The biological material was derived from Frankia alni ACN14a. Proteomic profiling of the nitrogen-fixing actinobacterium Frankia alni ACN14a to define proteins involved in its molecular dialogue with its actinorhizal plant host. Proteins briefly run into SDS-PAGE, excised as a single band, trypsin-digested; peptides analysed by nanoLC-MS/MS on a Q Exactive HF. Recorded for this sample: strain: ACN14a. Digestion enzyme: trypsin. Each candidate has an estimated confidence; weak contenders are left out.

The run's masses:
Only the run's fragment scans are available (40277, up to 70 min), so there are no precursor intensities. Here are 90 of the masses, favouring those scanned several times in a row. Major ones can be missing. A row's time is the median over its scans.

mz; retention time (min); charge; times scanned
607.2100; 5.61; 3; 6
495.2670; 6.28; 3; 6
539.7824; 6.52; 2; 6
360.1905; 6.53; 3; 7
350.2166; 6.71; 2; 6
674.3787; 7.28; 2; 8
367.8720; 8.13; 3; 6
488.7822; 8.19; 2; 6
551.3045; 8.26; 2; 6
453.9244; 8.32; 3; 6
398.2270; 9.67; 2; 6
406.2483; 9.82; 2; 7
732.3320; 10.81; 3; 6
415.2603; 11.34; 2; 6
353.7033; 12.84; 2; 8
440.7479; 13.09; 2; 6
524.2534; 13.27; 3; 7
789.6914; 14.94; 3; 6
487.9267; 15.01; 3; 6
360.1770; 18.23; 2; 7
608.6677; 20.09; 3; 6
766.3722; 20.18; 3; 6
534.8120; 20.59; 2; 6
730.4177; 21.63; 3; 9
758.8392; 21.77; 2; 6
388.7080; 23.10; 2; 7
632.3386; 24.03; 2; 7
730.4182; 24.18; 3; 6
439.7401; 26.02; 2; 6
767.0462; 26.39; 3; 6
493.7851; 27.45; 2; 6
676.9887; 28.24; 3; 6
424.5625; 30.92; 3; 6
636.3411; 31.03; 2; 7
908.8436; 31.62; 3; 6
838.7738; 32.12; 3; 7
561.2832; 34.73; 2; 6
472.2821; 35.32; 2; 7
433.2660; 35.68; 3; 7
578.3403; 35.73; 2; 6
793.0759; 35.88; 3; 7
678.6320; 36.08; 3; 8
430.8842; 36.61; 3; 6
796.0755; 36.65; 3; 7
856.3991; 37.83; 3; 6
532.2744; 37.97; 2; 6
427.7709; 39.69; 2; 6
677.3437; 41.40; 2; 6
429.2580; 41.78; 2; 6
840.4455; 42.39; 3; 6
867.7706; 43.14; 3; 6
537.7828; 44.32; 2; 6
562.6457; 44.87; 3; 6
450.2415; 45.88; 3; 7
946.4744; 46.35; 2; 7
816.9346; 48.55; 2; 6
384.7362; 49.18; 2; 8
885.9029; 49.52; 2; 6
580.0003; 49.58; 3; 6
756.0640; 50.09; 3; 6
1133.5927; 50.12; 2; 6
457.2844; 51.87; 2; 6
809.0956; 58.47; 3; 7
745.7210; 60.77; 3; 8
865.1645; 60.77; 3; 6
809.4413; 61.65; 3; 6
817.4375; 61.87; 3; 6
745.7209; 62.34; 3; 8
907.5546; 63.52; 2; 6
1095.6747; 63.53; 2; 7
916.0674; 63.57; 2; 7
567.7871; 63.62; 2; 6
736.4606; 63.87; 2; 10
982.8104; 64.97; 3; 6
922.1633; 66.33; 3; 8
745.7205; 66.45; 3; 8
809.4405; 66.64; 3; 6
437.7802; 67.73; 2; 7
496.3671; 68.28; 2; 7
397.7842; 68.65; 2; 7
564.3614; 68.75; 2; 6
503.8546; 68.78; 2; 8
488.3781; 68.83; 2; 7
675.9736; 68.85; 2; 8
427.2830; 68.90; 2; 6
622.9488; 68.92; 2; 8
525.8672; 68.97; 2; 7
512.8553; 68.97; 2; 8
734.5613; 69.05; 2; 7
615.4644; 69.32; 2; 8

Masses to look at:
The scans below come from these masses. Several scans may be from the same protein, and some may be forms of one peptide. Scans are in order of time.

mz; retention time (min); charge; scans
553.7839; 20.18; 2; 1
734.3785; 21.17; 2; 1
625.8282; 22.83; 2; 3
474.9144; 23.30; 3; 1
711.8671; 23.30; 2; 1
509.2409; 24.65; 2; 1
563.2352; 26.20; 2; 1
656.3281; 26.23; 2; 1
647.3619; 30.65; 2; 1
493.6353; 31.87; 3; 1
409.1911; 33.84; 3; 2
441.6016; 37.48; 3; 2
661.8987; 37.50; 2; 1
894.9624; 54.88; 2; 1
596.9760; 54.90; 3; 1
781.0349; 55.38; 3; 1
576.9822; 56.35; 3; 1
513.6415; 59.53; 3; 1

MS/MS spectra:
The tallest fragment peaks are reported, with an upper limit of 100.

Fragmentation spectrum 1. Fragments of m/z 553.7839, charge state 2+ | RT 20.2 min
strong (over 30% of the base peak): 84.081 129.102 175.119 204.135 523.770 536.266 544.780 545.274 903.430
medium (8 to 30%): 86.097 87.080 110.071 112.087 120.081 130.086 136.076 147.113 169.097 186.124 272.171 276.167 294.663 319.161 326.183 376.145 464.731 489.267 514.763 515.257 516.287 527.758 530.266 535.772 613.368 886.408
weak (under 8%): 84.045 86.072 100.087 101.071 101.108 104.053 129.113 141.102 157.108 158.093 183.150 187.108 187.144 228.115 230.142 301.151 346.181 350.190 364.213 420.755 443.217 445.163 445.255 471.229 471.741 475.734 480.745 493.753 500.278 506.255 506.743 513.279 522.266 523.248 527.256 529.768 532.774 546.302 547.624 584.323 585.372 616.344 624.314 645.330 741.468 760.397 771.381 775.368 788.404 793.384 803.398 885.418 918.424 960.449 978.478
Interpretation: QGRELGFDGK (99%)
Labelled peaks: 147.113: y_1 | 204.135: y_2 | 319.161: y_3 | 523.248: y_5 | 471.229: b_4 | 584.323: b_5 | 788.404: b_7 | 903.430: b_8 | 960.449: b_9 | 129.102: y_1-H2O | 130.086: y_1-NH3 | 186.124: y_2-H2O | 187.108: y_2-NH3 | 301.151: y_3-H2O | 480.745: y_9-H2O 2+ | 624.314: b_6-NH3 | 771.381: b_7-NH3 | 885.418: b_8-H2O | 886.408: b_8-NH3 | 443.217: b_8-H2O 2+ | 101.071: a_1 | 158.093: a_2 | 544.780: parent-H2O 2+ | 545.274: parent-NH3 2+ | 84.045: imm E-H2O | 84.081: imm K-NH3 | 86.097: imm L/I | 101.108: imm K | 112.087: imm R-NH3 | 120.081: imm F | 129.113: imm R
Further peaks fit a co-eluting peptide: RIETLKDGTEAVGNR, 3+, precursor 553.63. Ions: 175.119: y_1 | 346.181: y_3 | 516.287: y_5 | 613.368: b_5 | 645.330: y_6 | 803.398: y_8 | 918.424: y_9

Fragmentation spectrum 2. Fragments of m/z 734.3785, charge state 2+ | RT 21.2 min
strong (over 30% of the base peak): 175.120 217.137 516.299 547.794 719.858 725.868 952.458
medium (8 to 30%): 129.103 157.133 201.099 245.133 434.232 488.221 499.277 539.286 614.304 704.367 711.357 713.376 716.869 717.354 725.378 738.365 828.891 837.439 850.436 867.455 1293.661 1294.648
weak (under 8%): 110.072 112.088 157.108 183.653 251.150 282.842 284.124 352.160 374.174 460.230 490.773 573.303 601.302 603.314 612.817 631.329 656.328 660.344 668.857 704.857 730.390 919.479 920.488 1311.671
Interpretation: MIENLHVDNARR (99%)
Labelled peaks: 175.120: y_1 | 516.299: y_4 | 631.329: y_5 | 730.390: y_6 | 867.455: y_7 | 434.232: y_7 2+ | 490.773: y_8 2+ | 547.794: y_9 2+ | 668.857: y_11 2+ | 245.133: b_2 | 374.174: b_3 | 488.221: b_4 | 601.302: b_5 | 738.365: b_6 | 837.439: b_7 | 952.458: b_8 | 157.108: y_1-H2O | 499.277: y_4-NH3 | 614.304: y_5-NH3 | 713.376: y_6-NH3 | 850.436: y_7-NH3 | 539.286: y_9-NH3 2+ | 603.314: y_10-H2O 2+ | 660.344: y_11-NH3 2+ | 217.137: a_2 | 725.378: parent-H2O 2+ | 725.868: parent-NH3 2+ | 251.150: int(LH) | 352.160: int(HVD) | 110.072: imm H | 112.088: imm R-NH3

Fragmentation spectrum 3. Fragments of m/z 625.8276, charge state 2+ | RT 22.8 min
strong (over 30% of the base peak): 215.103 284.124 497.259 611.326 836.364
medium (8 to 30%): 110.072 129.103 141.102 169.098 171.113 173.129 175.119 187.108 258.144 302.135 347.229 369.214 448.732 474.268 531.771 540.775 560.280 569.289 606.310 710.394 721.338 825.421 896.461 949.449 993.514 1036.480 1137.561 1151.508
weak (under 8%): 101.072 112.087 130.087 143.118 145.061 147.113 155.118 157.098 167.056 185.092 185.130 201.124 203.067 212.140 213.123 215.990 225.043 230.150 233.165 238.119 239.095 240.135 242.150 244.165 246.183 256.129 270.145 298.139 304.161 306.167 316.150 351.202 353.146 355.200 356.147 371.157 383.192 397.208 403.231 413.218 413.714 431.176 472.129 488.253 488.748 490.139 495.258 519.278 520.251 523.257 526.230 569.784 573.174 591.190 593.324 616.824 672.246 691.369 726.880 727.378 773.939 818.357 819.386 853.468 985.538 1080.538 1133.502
Interpretation: IGSPADVHAVER (99%)
Labelled peaks: 175.119: y_1 | 304.161: y_2 | 403.231: y_3 | 474.268: y_4 | 611.326: y_5 | 710.394: y_6 | 825.421: y_7 | 413.218: y_7 2+ | 896.461: y_8 | 448.732: y_8 2+ | 993.514: y_9 | 497.259: y_9 2+ | 1080.538: y_10 | 540.775: y_10 2+ | 1137.561: y_11 | 569.289: y_11 2+ | 171.113: b_2 | 258.144: b_3 | 355.200: b_4 | 593.324: y_5-H2O | 488.253: y_9-H2O 2+ | 488.748: y_9-NH3 2+ | 531.771: y_10-H2O 2+ | 560.280: y_11-H2O 2+ | 240.135: b_3-H2O | 523.257: b_6-H2O | 143.118: a_2 | 230.150: a_3 | 616.824: parent-H2O 2+ | 141.102: int(PA-CO) | 145.061: int(GS) | 157.098: int(SP-CO) | 169.098: int(PA) | 185.092: int(SP) | 238.119: int(SPA-H2O) | 256.129: int(SPA) | 284.124: int(PAD) | 371.157: int(SPAD) | 383.192: int(PADV) | 520.251: int(PADVH) | 110.072: imm H | 112.087: imm R-NH3
Further peaks fit a co-eluting peptide: VDSIDDSGDTVK, 2+, precursor 625.79. Ions: 147.113: y_1 | 215.103: b_2 | 246.183: y_2 | 302.135: b_3 | 347.229: y_3 | 519.278: y_5 | 606.310: y_6 | 721.338: y_7 | 836.364: y_8 | 949.449: y_9 | 1036.480: y_10 | 1151.508: y_11

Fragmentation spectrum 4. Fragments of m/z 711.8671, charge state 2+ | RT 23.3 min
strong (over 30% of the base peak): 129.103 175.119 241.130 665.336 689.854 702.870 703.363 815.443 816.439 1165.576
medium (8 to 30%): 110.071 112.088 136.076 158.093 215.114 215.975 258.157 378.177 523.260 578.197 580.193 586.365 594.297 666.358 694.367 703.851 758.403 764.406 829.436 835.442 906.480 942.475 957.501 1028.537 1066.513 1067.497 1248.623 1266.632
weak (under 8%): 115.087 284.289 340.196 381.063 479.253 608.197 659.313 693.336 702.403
Interpretation: TRVC[Carbamidomethyl]AAVAAGAYGR (99%)
Labelled peaks: 175.119: y_1 | 523.260: y_5 | 594.297: y_6 | 665.336: y_7 | 764.406: y_8 | 835.442: y_9 | 906.480: y_10 | 1066.513: y_11 | 1165.576: y_12 | 258.157: b_2 | 758.403: b_7 | 829.436: b_8 | 957.501: b_10 | 479.253: b_10 2+ | 1028.537: b_11 | 1248.623: b_13 | 158.093: y_1-NH3 | 215.114: y_2-NH3 | 378.177: y_3-NH3 | 241.130: b_2-NH3 | 340.196: b_3-NH3 | 702.870: parent-H2O 2+ | 703.363: parent-NH3 2+ | 112.088: imm R-NH3 | 136.076: imm Y

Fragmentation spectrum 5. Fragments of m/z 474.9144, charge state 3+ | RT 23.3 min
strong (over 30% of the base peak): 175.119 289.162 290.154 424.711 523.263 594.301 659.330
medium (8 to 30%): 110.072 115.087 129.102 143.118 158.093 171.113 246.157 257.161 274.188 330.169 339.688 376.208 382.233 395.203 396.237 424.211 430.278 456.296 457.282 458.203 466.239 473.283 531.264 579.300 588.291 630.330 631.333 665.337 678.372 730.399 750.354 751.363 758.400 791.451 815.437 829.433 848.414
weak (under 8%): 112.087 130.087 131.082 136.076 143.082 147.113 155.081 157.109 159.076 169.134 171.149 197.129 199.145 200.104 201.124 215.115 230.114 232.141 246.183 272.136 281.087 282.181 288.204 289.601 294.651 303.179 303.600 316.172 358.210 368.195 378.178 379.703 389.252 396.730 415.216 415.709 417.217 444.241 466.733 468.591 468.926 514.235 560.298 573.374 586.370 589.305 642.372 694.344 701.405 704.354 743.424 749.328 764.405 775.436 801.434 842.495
The same neutral mass as scan 4, in a different charge state and at about the same time. The peaks in common include that scan's b_7, b_8, y_1, y_5, y_6, y_7 and y_8.
Interpretation: TRVC[Carbamidomethyl]AAVAAGAYGR (99%)
Labelled peaks: 175.119: y_1 | 232.141: y_2 | 395.203: y_3 | 466.239: y_4 | 523.263: y_5 | 594.301: y_6 | 665.337: y_7 | 764.405: y_8 | 588.291: b_5 | 294.651: b_5 2+ | 659.330: b_6 | 330.169: b_6 2+ | 758.400: b_7 | 379.703: b_7 2+ | 829.433: b_8 | 157.109: y_1-H2O | 158.093: y_1-NH3 | 215.115: y_2-NH3 | 378.178: y_3-NH3 | 560.298: a_5 | 631.333: a_6 | 730.399: a_7 | 200.104: int(AAG) | 112.087: imm R-NH3 | 136.076: imm Y
Further peaks fit a co-eluting peptide: HGRIDVLVNNAGR, 3+, precursor 474.26. Ions: 303.179: y_3 | 531.264: y_5 | 579.300: b_5 | 630.330: y_6 | 678.372: b_6 | 791.451: b_7

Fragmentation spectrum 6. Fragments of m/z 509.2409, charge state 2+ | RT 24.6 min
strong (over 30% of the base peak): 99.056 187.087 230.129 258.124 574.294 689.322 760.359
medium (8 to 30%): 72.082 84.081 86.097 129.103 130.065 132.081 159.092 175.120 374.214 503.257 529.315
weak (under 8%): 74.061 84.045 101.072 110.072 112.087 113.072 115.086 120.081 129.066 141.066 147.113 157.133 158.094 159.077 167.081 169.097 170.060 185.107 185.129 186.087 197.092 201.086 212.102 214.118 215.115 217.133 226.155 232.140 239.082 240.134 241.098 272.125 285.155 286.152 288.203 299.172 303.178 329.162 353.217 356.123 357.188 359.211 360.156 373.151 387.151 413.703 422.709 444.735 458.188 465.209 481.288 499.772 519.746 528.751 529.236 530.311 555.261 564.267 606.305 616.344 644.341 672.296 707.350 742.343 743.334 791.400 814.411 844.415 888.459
Interpretation: AWADAEAAGR (99%)
Labelled peaks: 175.120: y_1 | 232.140: y_2 | 303.178: y_3 | 374.214: y_4 | 503.257: y_5 | 574.294: y_6 | 689.322: y_7 | 760.359: y_8 | 258.124: b_2 | 329.162: b_3 | 158.094: y_1-NH3 | 215.115: y_2-NH3 | 286.152: y_3-NH3 | 357.188: y_4-NH3 | 672.296: y_7-NH3 | 742.343: y_8-H2O | 743.334: y_8-NH3 | 465.209: y_9-NH3 2+ | 230.129: a_2 | 101.072: int(AG-CO) | 129.066: int(AG) | 201.086: int(AE) | 272.125: int(AEA) | 373.151: int(WAD) | 387.151: int(ADAE) | 84.045: imm E-H2O | 112.087: imm R-NH3 | 159.092: imm W
Further peaks fit a co-eluting peptide: VNALAPDHTATAGMR, 3+, precursor 508.92. Ions: 214.118: b_2 | 285.155: b_3 | 606.305: y_6 | 707.350: y_7 | 844.415: y_8

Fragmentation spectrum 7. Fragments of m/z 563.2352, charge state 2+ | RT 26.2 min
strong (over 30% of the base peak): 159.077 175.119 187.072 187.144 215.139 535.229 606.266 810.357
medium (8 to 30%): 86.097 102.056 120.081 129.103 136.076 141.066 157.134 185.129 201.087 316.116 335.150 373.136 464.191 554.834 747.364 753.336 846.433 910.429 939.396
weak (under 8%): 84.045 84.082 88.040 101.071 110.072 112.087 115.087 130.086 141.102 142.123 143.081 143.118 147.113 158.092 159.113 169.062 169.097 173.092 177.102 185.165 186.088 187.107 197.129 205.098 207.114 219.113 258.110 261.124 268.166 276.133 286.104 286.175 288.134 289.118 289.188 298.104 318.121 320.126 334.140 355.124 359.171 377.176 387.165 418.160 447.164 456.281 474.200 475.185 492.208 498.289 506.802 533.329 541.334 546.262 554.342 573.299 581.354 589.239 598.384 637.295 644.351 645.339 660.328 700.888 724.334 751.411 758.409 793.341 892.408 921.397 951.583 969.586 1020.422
Interpretation: DAEGFAAEC[Carbamidomethyl]R (99%)
Labelled peaks: 175.119: y_1 | 335.150: y_2 | 464.191: y_3 | 535.229: y_4 | 606.266: y_5 | 753.336: y_6 | 377.176: y_6 2+ | 810.357: y_7 | 939.396: y_8 | 187.072: b_2 | 316.116: b_3 | 373.136: b_4 | 158.092: y_1-NH3 | 318.121: y_2-NH3 | 447.164: y_3-NH3 | 589.239: y_5-NH3 | 921.397: y_8-H2O | 169.062: b_2-H2O | 298.104: b_3-H2O | 355.124: b_4-H2O | 88.040: a_1 | 159.077: a_2 | 115.087: int(AA-CO) | 143.081: int(AA) | 173.092: int(AE-CO) | 177.102: int(GF-CO) | 201.087: int(AE) | 205.098: int(GF) | 219.113: int(FA) | 258.110: int(AEG) | 276.133: int(GFA) | 334.140: int(EGF) | 84.045: imm E-H2O | 102.056: imm E | 112.087: imm R-NH3 | 120.081: imm F

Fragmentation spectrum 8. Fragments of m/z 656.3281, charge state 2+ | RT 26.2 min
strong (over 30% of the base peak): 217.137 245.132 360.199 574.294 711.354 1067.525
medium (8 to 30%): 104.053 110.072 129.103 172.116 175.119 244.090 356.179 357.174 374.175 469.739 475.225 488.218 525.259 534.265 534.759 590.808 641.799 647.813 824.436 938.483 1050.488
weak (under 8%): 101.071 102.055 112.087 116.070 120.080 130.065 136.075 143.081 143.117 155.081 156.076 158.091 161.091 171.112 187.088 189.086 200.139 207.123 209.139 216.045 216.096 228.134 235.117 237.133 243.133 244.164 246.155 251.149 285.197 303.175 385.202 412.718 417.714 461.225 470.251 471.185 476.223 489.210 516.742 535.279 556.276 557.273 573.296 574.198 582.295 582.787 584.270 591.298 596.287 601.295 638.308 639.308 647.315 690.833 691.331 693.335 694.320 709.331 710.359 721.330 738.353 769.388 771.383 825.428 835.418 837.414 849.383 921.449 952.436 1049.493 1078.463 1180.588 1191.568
Against scan 2, the neutral mass is about 156.10 Da lighter. Shared peaks include that scan's b_2, b_3, b_4, b_5, b_6 and y_1. Shifted by that mass, divided by the ion's charge: scan 2's y_4 to 360.199 (y_3 here), y_5 to 475.225 (y_4 here), y_6 to 574.294 (y_5 here), y_7 to 711.354 (y_6 here), y_7 2+ to 356.179 (y_6 2+ here).
Interpretation: MIENLHVDNAR (99%)
Labelled peaks: 175.119: y_1 | 246.155: y_2 | 360.199: y_3 | 475.225: y_4 | 574.294: y_5 | 711.354: y_6 | 356.179: y_6 2+ | 824.436: y_7 | 412.718: y_7 2+ | 938.483: y_8 | 469.739: y_8 2+ | 1067.525: y_9 | 534.265: y_9 2+ | 590.808: y_10 2+ | 245.132: b_2 | 374.175: b_3 | 488.218: b_4 | 601.295: b_5 | 738.353: b_6 | 158.091: y_1-NH3 | 557.273: y_5-NH3 | 693.335: y_6-H2O | 694.320: y_6-NH3 | 921.449: y_8-NH3 | 461.225: y_8-NH3 2+ | 1050.488: y_9-NH3 | 525.259: y_9-H2O 2+ | 582.295: y_10-NH3 2+ | 471.185: b_4-NH3 | 584.270: b_5-NH3 | 721.330: b_6-NH3 | 217.137: a_2 | 647.315: parent-H2O 2+ | 647.813: parent-NH3 2+ | 200.139: int(NL-CO) | 209.139: int(HV-CO) | 228.134: int(NL) | 237.133: int(HV) | 243.133: int(IE) | 251.149: int(LH) | 357.174: int(IEN) | 102.055: imm E | 104.053: imm M | 110.072: imm H | 112.087: imm R-NH3

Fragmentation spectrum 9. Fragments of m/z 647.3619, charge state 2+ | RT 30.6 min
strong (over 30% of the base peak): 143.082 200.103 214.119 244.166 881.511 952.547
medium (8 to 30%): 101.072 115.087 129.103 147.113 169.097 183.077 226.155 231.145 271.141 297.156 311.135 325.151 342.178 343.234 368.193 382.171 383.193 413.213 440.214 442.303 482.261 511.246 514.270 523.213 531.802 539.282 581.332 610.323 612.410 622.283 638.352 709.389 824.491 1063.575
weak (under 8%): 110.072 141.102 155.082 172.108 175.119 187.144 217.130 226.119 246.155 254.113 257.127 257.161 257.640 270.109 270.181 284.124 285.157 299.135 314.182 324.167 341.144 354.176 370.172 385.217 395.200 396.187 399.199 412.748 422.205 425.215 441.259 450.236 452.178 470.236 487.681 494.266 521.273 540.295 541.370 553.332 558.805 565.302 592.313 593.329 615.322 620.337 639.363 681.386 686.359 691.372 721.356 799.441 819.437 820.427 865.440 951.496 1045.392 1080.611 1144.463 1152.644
Interpretation: AAAQAGPDAVVVPK (99%)
Labelled peaks: 147.113: y_1 | 244.166: y_2 | 343.234: y_3 | 442.303: y_4 | 541.370: y_5 | 612.410: y_6 | 824.491: y_8 | 412.748: y_8 2+ | 881.511: y_9 | 441.259: y_9 2+ | 952.547: y_10 | 1080.611: y_11 | 143.082: b_2 | 214.119: b_3 | 342.178: b_4 | 413.213: b_5 | 470.236: b_6 | 951.496: b_11 | 129.103: y_1-H2O | 226.155: y_2-H2O | 1063.575: y_11-NH3 | 531.802: y_11-H2O 2+ | 324.167: b_4-H2O | 325.151: b_4-NH3 | 395.200: b_5-H2O | 396.187: b_5-NH3 | 115.087: a_2 | 314.182: a_4 | 385.217: a_5 | 638.352: parent-H2O 2+ | 155.082: int(GP) | 172.108: int(AQ-CO) | 200.103: int(AQ) | 226.119: int(AGP) | 257.127: int(QAG) | 270.109: int(GPD) | 270.181: int(AVV) | 271.141: int(AAQ) | 284.124: int(PDA) | 341.144: int(AGPD) | 354.176: int(QAGP) | 383.193: int(PDAV) | 482.261: int(PDAVV) | 581.332: int(PDAVVV) | 101.072: imm Q
Further peaks fit a co-eluting peptide: M[Oxidation]DDSTHAAEAVIATPAGNR, 3+, precursor 648.30. Ions: 175.119: y_1 | 514.270: y_5 | 615.322: y_6 | 686.359: y_7 | 799.441: y_8 | 1045.392: b_10 | 1144.463: b_11

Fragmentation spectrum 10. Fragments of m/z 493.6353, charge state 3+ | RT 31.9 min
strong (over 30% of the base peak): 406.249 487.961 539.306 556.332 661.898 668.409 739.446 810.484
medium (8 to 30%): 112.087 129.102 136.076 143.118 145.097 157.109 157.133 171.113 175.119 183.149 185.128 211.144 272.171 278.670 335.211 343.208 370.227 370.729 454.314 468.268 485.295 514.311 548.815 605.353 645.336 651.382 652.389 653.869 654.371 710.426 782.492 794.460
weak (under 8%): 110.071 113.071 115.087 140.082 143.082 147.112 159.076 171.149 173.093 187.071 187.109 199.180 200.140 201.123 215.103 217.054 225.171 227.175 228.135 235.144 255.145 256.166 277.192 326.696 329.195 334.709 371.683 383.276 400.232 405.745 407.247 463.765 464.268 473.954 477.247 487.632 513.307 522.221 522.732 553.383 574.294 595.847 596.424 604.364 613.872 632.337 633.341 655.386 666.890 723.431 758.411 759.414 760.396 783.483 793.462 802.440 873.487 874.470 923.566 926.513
Interpretation: RLLAVDAAIAGRPR (99%)
Labelled peaks: 175.119: y_1 | 272.171: y_2 | 485.295: y_4 | 556.332: y_5 | 278.670: y_5 2+ | 335.211: y_6 2+ | 370.729: y_7 2+ | 406.249: y_8 2+ | 926.513: y_9 | 463.765: y_9 2+ | 548.815: y_11 2+ | 605.353: y_12 2+ | 661.898: y_13 2+ | 383.276: b_3 | 454.314: b_4 | 553.383: b_5 | 277.192: b_5 2+ | 668.409: b_6 | 334.709: b_6 2+ | 739.446: b_7 | 370.227: b_7 2+ | 810.484: b_8 | 405.745: b_8 2+ | 923.566: b_9 | 604.364: b_12 2+ | 157.109: y_1-H2O | 255.145: y_2-NH3 | 468.268: y_4-NH3 | 539.306: y_5-NH3 | 652.389: y_6-NH3 | 326.696: y_6-NH3 2+ | 723.431: y_7-NH3 | 794.460: y_8-NH3 | 651.382: b_6-NH3 | 793.462: b_8-NH3 | 782.492: a_8 | 487.632: parent-H2O 3+ | 487.961: parent-NH3 3+ | 115.087: int(AA-CO) | 143.082: int(AA) | 143.118: int(AV-CO) | 157.133: int(LA-CO) | 159.076: int(DA-CO) | 171.113: int(AV) | 185.128: int(LA) | 187.071: int(DA) | 187.109: int(VD-CO) | 199.180: int(LL-CO) | 215.103: int(VD) | 227.175: int(LL) | 256.166: int(AAI) | 112.087: imm R-NH3 | 464.268: y_9 2+ M+1

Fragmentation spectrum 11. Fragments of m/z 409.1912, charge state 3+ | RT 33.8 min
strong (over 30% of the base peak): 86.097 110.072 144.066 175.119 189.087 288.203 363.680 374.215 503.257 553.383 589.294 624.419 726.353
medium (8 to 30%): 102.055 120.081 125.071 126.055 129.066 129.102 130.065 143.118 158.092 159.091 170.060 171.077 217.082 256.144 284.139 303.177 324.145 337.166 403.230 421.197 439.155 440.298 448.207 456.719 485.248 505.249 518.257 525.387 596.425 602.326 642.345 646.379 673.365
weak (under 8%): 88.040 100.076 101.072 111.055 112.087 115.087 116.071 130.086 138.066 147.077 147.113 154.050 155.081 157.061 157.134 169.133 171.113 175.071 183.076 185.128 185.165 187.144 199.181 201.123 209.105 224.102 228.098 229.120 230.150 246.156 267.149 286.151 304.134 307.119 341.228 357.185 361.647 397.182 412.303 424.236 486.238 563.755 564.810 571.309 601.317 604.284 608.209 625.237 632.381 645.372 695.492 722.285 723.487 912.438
Interpretation: DTPWHADDLR (99%)
Labelled peaks: 175.119: y_1 | 288.203: y_2 | 403.230: y_3 | 518.257: y_4 | 589.294: y_5 | 726.353: y_6 | 363.680: y_6 2+ | 912.438: y_7 | 456.719: y_7 2+ | 505.249: y_8 2+ | 337.166: y_8 3+ | 217.082: b_2 | 158.092: y_1-NH3 | 448.207: y_7-NH3 2+ | 88.040: a_1 | 189.087: a_2 | 421.197: int(PWH) | 439.155: int(HADD) | 722.285: int(PWHADD) | 86.097: imm L/I | 110.072: imm H | 112.087: imm R-NH3 | 159.091: imm W

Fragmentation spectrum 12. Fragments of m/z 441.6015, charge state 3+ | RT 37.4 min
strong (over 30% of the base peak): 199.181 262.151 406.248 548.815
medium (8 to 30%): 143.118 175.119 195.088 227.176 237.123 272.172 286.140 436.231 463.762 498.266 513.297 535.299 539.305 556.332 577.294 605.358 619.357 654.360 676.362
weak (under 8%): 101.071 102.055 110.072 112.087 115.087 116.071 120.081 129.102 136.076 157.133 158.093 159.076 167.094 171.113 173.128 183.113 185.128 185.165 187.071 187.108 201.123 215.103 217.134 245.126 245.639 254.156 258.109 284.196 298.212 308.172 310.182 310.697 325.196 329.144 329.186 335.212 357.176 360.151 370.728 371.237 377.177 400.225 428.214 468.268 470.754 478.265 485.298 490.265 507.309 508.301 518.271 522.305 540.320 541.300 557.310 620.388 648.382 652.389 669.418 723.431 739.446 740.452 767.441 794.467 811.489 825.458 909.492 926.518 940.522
Compared with scan 10, this peptide measures about 156.10 Da lighter. The peaks in common include that scan's y_5, y_6 2+, y_7 2+, y_8 2+, y_9, y_9 2+, y_11 2+ and y_12 2+. Shifted by that mass: scan 10's b_3 to 227.176 (b_2 here), b_4 to 298.212 (b_3 here).
Interpretation: LLAVDAAIAGRPR (99%)
Labelled peaks: 175.119: y_1 | 272.172: y_2 | 485.298: y_4 | 556.332: y_5 | 669.418: y_6 | 335.212: y_6 2+ | 740.452: y_7 | 370.728: y_7 2+ | 811.489: y_8 | 406.248: y_8 2+ | 926.518: y_9 | 463.762: y_9 2+ | 513.297: y_10 2+ | 548.815: y_11 2+ | 605.358: y_12 2+ | 227.176: b_2 | 298.212: b_3 | 158.093: y_1-NH3 | 468.268: y_4-NH3 | 539.305: y_5-NH3 | 652.389: y_6-NH3 | 723.431: y_7-NH3 | 794.467: y_8-NH3 | 909.492: y_9-NH3 | 199.181: a_2 | 143.118: int(AV-CO) | 157.133: int(LA-CO) | 159.076: int(DA-CO) | 171.113: int(AV) | 185.128: int(LA) | 187.071: int(DA) | 187.108: int(VD-CO) | 215.103: int(VD) | 258.109: int(DAA) | 284.196: int(LAV) | 286.140: int(AVD) | 357.176: int(AVDA) | 112.087: imm R-NH3

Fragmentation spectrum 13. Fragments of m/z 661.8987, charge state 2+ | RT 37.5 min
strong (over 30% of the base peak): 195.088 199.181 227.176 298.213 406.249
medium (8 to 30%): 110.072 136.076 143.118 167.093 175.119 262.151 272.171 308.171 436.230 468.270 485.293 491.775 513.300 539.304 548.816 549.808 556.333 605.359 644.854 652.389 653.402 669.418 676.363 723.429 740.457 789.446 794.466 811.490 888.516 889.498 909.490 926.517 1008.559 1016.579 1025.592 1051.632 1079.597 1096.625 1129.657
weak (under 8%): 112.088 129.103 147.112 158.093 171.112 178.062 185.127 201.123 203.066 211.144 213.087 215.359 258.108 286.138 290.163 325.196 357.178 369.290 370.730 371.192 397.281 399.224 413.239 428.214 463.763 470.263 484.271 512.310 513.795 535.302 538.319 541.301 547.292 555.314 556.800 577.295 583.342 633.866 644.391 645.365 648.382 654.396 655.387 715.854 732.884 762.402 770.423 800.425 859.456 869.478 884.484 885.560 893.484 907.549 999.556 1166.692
Same neutral mass as scan 12, in a different charge state and at about the same time. Shared peaks include scan 12's y_7 2+, y_8, y_8 2+, y_9, y_9 2+, y_10 2+, y_11 2+ and y_12 2+.
Interpretation: LLAVDAAIAGRPR (99%)
Labelled peaks: 175.119: y_1 | 272.171: y_2 | 485.293: y_4 | 556.333: y_5 | 669.418: y_6 | 740.457: y_7 | 370.730: y_7 2+ | 811.490: y_8 | 406.249: y_8 2+ | 926.517: y_9 | 463.763: y_9 2+ | 1025.592: y_10 | 513.300: y_10 2+ | 1096.625: y_11 | 548.816: y_11 2+ | 605.359: y_12 2+ | 227.176: b_2 | 298.213: b_3 | 397.281: b_4 | 512.310: b_5 | 583.342: b_6 | 1051.632: b_11 | 158.093: y_1-NH3 | 468.270: y_4-NH3 | 539.304: y_5-NH3 | 652.389: y_6-NH3 | 723.429: y_7-NH3 | 794.466: y_8-NH3 | 909.490: y_9-NH3 | 1008.559: y_10-NH3 | 1079.597: y_11-NH3 | 199.181: a_2 | 143.118: int(AV-CO) | 171.112: int(AV) | 185.127: int(LA) | 258.108: int(DAA) | 286.138: int(AVD) | 357.178: int(AVDA) | 371.192: int(DAAI) | 399.224: int(LAVD) | 112.088: imm R-NH3

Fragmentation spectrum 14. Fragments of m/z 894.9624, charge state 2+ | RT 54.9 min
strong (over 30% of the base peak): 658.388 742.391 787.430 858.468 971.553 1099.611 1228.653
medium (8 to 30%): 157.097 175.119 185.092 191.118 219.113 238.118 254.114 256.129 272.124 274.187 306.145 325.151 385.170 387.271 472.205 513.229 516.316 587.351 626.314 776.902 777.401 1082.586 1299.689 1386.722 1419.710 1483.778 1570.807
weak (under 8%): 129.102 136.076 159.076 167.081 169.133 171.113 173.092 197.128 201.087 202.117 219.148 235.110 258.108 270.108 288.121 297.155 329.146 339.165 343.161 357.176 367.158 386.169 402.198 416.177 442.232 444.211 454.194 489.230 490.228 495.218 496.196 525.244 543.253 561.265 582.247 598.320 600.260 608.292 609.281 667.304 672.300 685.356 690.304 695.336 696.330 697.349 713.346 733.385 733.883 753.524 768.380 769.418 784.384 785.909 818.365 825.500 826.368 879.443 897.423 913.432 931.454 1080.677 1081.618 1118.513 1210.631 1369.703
Interpretation: AFSPSAEQLAEAAEIVR (99%)
Labelled peaks: 175.119: y_1 | 274.187: y_2 | 387.271: y_3 | 516.316: y_4 | 587.351: y_5 | 658.388: y_6 | 787.430: y_7 | 858.468: y_8 | 971.553: y_9 | 1099.611: y_10 | 1228.653: y_11 | 1299.689: y_12 | 1386.722: y_13 | 1483.778: y_14 | 742.391: y_14 2+ | 1570.807: y_15 | 785.909: y_15 2+ | 219.113: b_2 | 306.145: b_3 | 490.228: b_5 | 561.265: b_6 | 690.304: b_7 | 818.365: b_8 | 931.454: b_9 | 769.418: y_7-H2O | 1082.586: y_10-NH3 | 1369.703: y_13-NH3 | 685.356: y_13-NH3 2+ | 733.385: y_14-H2O 2+ | 733.883: y_14-NH3 2+ | 776.902: y_15-H2O 2+ | 777.401: y_15-NH3 2+ | 543.253: b_6-H2O | 672.300: b_7-H2O | 191.118: a_2 | 157.097: int(SP-CO) | 159.076: int(SA) | 167.081: int(SP-H2O) | 173.092: int(AE-CO) | 185.092: int(SP) | 201.087: int(AE) | 235.110: int(FS) | 238.118: int(PSA-H2O) | 254.114: int(SPS-H2O) | 256.129: int(PSA) | 258.108: int(EQ) | 270.108: int(SAE-H2O) | 272.124: int(SPS) | 288.121: int(SAE) | 329.146: int(AEQ) | 343.161: int(SPSA) | 385.170: int(PSAE) | 416.177: int(SAEQ) | 442.232: int(AEQL) | 513.229: int(PSAEQ) | 626.314: int(PSAEQL)

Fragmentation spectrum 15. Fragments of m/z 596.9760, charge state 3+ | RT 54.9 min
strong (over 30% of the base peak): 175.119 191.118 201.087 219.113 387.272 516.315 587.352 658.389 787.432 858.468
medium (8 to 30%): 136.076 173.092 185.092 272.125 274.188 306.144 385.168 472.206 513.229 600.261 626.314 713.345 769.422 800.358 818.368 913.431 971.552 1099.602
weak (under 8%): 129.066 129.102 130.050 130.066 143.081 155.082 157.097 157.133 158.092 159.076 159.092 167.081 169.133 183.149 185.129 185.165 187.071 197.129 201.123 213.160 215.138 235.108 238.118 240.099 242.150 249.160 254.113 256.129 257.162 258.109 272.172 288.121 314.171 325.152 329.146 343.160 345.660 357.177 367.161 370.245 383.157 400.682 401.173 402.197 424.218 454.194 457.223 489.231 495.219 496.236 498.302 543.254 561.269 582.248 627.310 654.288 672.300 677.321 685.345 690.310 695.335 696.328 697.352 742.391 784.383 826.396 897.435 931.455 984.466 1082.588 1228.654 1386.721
The same neutral mass as scan 14, at another charge and at about the same time. The peaks in common include that scan's y_6, y_7, y_8, y_9, y_10, y_11, y_13 and y_14 2+.
Interpretation: AFSPSAEQLAEAAEIVR (99%)
Labelled peaks: 175.119: y_1 | 274.188: y_2 | 387.272: y_3 | 516.315: y_4 | 587.352: y_5 | 658.389: y_6 | 787.432: y_7 | 858.468: y_8 | 971.552: y_9 | 1099.602: y_10 | 1228.654: y_11 | 1386.721: y_13 | 742.391: y_14 2+ | 219.113: b_2 | 306.144: b_3 | 561.269: b_6 | 690.310: b_7 | 818.368: b_8 | 931.455: b_9 | 158.092: y_1-NH3 | 257.162: y_2-NH3 | 370.245: y_3-NH3 | 498.302: y_4-H2O | 769.422: y_7-H2O | 1082.588: y_10-NH3 | 685.345: y_13-NH3 2+ | 543.254: b_6-H2O | 672.300: b_7-H2O | 800.358: b_8-H2O | 191.118: a_2 | 143.081: int(AA) | 157.097: int(SP-CO) | 157.133: int(LA-CO) | 159.076: int(SA) | 167.081: int(SP-H2O) | 173.092: int(AE-CO) | 185.092: int(SP) | 185.129: int(LA) | 185.165: int(IV-CO) | 201.087: int(AE) | 213.160: int(IV) | 235.108: int(FS) | 238.118: int(PSA-H2O) | 240.099: int(EQ-H2O) | 242.150: int(QL) | 254.113: int(SPS-H2O) | 256.129: int(PSA) | 258.109: int(EQ) | 272.125: int(SPS) | 288.121: int(SAE) | 314.171: int(LAE) | 329.146: int(AEQ) | 343.160: int(SPSA) | 513.229: int(PSAEQ) | 626.314: int(PSAEQL)

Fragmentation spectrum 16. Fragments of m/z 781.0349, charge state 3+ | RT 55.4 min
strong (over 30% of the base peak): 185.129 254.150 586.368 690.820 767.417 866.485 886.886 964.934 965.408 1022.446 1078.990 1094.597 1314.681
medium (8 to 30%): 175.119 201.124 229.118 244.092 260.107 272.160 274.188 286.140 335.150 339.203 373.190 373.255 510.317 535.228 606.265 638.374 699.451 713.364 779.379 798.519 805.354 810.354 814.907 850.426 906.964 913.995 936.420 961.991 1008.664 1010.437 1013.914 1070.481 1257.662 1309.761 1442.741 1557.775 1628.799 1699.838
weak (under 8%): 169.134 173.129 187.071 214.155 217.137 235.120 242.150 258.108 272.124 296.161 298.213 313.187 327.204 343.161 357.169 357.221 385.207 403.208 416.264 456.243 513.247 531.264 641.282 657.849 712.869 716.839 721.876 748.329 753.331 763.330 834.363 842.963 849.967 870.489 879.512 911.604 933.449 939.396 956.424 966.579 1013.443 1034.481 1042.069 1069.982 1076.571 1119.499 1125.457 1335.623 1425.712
Relative to scan 7, the neutral mass is about 1215.63 Da heavier. Shared peaks include that scan's y_1, y_2, y_4, y_5, y_6, y_7 and y_8.
Interpretation: AILDGVYNDVRDAEGFAAEC[Carbamidomethyl]R (99%)
Labelled peaks: 175.119: y_1 | 335.150: y_2 | 535.228: y_4 | 606.265: y_5 | 753.331: y_6 | 810.354: y_7 | 939.396: y_8 | 1010.437: y_9 | 1125.457: y_10 | 641.282: y_11 2+ | 690.820: y_12 2+ | 748.329: y_13 2+ | 805.354: y_14 2+ | 886.886: y_15 2+ | 936.420: y_16 2+ | 964.934: y_17 2+ | 1022.446: y_18 2+ | 1078.990: y_19 2+ | 185.129: b_2 | 298.213: b_3 | 956.424: y_17-NH3 2+ | 1013.443: y_18-H2O 2+ | 1069.982: y_19-H2O 2+ | 1070.481: y_19-NH3 2+ | 187.071: int(DA) | 201.124: int(LD-CO) | 229.118: int(LD) | 258.108: int(AEG) | 272.124: int(DGV) | 286.140: int(LDG) | 385.207: int(LDGV)
Further peaks fit a co-eluting peptide: ASIMQIAADQGYEVVEQHVVR, 3+, precursor 781.73. Ions: 272.160: b_3 | 274.188: y_2 | 373.255: y_3 | 510.317: y_4 | 638.374: y_5 | 767.417: y_6 | 866.485: y_7 | 1094.597: y_9 | 1257.662: y_10 | 1314.681: y_11 | 1442.741: y_12 | 1557.775: y_13 | 1628.799: y_14 | 1699.838: y_15

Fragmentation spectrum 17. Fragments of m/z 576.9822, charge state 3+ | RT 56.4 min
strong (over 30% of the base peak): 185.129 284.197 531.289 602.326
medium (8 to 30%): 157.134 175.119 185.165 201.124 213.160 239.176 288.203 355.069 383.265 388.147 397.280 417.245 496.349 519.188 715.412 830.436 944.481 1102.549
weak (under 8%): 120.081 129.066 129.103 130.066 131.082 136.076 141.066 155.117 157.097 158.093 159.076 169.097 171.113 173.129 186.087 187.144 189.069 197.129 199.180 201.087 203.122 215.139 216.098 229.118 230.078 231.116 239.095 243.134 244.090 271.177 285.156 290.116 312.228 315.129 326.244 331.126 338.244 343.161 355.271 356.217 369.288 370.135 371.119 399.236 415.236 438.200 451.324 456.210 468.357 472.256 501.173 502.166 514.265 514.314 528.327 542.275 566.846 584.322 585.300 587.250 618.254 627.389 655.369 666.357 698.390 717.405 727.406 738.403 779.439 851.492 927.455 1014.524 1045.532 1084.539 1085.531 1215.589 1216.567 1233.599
Interpretation: LAVLVMGTNDLANELR (99%)
Labelled peaks: 175.119: y_1 | 288.203: y_2 | 417.245: y_3 | 531.289: y_4 | 602.326: y_5 | 715.412: y_6 | 830.436: y_7 | 944.481: y_8 | 1045.532: y_9 | 1102.549: y_10 | 1233.599: y_11 | 185.129: b_2 | 284.197: b_3 | 397.280: b_4 | 496.349: b_5 | 627.389: b_6 | 1014.524: b_10 | 158.093: y_1-NH3 | 271.177: y_2-NH3 | 399.236: y_3-H2O | 514.265: y_4-NH3 | 585.300: y_5-NH3 | 698.390: y_6-NH3 | 927.455: y_8-NH3 | 1084.539: y_10-H2O | 1085.531: y_10-NH3 | 1215.589: y_11-H2O | 1216.567: y_11-NH3 | 157.134: a_2 | 369.288: a_4 | 468.357: a_5 | 131.082: int(GT-CO) | 141.066: int(GT-H2O) | 159.076: int(GT) | 171.113: int(AV) | 185.165: int(VL-CO) | 186.087: int(AN) | 189.069: int(MG) | 201.124: int(DL-CO) | 203.122: int(VM-CO) | 213.160: int(VL) | 215.139: int(EL-CO) | 216.098: int(TN) | 229.118: int(DL) | 230.078: int(ND) | 231.116: int(VM) | 243.134: int(EL) | 290.116: int(MGT) | 312.228: int(VLV) | 315.129: int(ANE) | 331.126: int(TND) | 343.161: int(NDL) | 383.265: int(AVLV) | 388.147: int(GTND)

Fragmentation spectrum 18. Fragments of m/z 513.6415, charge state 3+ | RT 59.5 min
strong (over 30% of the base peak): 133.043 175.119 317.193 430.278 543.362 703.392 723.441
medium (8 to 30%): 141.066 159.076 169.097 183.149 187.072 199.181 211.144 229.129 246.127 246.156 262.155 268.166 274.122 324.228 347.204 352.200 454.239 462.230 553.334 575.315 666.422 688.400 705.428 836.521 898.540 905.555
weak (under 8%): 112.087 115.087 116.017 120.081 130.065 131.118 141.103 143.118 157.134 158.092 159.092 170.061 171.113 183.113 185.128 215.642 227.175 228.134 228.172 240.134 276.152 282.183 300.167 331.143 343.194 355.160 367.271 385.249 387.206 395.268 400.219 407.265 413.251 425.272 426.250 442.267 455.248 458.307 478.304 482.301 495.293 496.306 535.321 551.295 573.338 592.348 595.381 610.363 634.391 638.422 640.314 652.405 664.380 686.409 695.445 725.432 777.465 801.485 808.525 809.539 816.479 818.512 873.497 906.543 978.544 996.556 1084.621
Interpretation: APLLTGLGLC[Carbamidomethyl]LLAAR (99%)
Labelled peaks: 175.119: y_1 | 246.156: y_2 | 317.193: y_3 | 430.278: y_4 | 215.642: y_4 2+ | 543.362: y_5 | 703.392: y_6 | 352.200: y_6 2+ | 816.479: y_7 | 873.497: y_8 | 169.097: b_2 | 282.183: b_3 | 395.268: b_4 | 553.334: b_6 | 666.422: b_7 | 723.441: b_8 | 836.521: b_9 | 996.556: b_10 | 158.092: y_1-NH3 | 229.129: y_2-NH3 | 300.167: y_3-NH3 | 413.251: y_4-NH3 | 725.432: y_14-H2O 2+ | 478.304: b_5-H2O | 535.321: b_6-H2O | 705.428: b_8-H2O | 818.512: b_9-H2O | 978.544: b_10-H2O | 141.103: a_2 | 367.271: a_4 | 638.422: a_7 | 695.445: a_8 | 808.525: a_9 | 141.066: int(TG-H2O) | 143.118: int(GL-CO) | 157.134: int(LA-CO) | 159.076: int(TG) | 171.113: int(GL) | 183.149: int(PL-CO) | 185.128: int(LA) | 199.181: int(LL-CO) | 211.144: int(PL) | 227.175: int(LL) | 228.134: int(GLG) | 246.127: int(LC[Carbamidomethyl]-CO) | 274.122: int(LC[Carbamidomethyl]) | 324.228: int(PLL) | 331.143: int(GLC[Carbamidomethyl]) | 387.206: int(LC[Carbamidomethyl]L) | 482.301: int(PLLTG) | 595.381: int(PLLTGL) | 112.087: imm R-NH3 | 133.043: imm C(cam)
Further peaks fit a co-eluting peptide: ADPAVWPLLLDATR, 3+, precursor 513.28. Ions: 187.072: b_2 | 347.204: y_3 | 355.160: b_4 | 462.230: y_4 | 575.315: y_5 | 640.314: b_6 | 688.400: y_6 | 801.485: y_7 | 898.540: y_8 | 1084.621: y_9

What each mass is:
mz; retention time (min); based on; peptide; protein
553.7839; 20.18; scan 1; QGRELGFDGK; citE
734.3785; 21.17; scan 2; MIENLHVDNARR; citE
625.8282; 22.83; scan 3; IGSPADVHAVER; citE
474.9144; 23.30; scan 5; TRVC[Carbamidomethyl]AAVAAGAYGR; citE
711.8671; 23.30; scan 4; TRVC[Carbamidomethyl]AAVAAGAYGR; citE
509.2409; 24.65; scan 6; AWADAEAAGR; citE
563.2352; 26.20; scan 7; DAEGFAAEC[Carbamidomethyl]R; citE
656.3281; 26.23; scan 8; MIENLHVDNAR; citE
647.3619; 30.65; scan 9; AAAQAGPDAVVVPK; citE
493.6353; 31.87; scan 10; RLLAVDAAIAGRPR; citE
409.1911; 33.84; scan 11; DTPWHADDLR; citE
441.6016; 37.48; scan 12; LLAVDAAIAGRPR; citE
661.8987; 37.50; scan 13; LLAVDAAIAGRPR; citE
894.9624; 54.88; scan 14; AFSPSAEQLAEAAEIVR; citE
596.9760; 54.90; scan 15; AFSPSAEQLAEAAEIVR; citE
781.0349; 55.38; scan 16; AILDGVYNDVRDAEGFAAEC[Carbamidomethyl]R; citE
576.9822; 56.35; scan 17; LAVLVMGTNDLANELR; citE
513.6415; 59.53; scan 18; APLLTGLGLC[Carbamidomethyl]LLAAR; citE

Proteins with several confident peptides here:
- Scans 1, 2, 3, 4, 5, 6, 7, 8, 9, 10, 11, 12, 13, 14, 15, 16, 17 and 18: 15 peptides of Citrate lyase beta subunit (citE, Q0REF5). These scans cover residues 38-51, 62-97, 133-148, 156-170, 175-205, 219-245 and 254-278 of its 281 residues.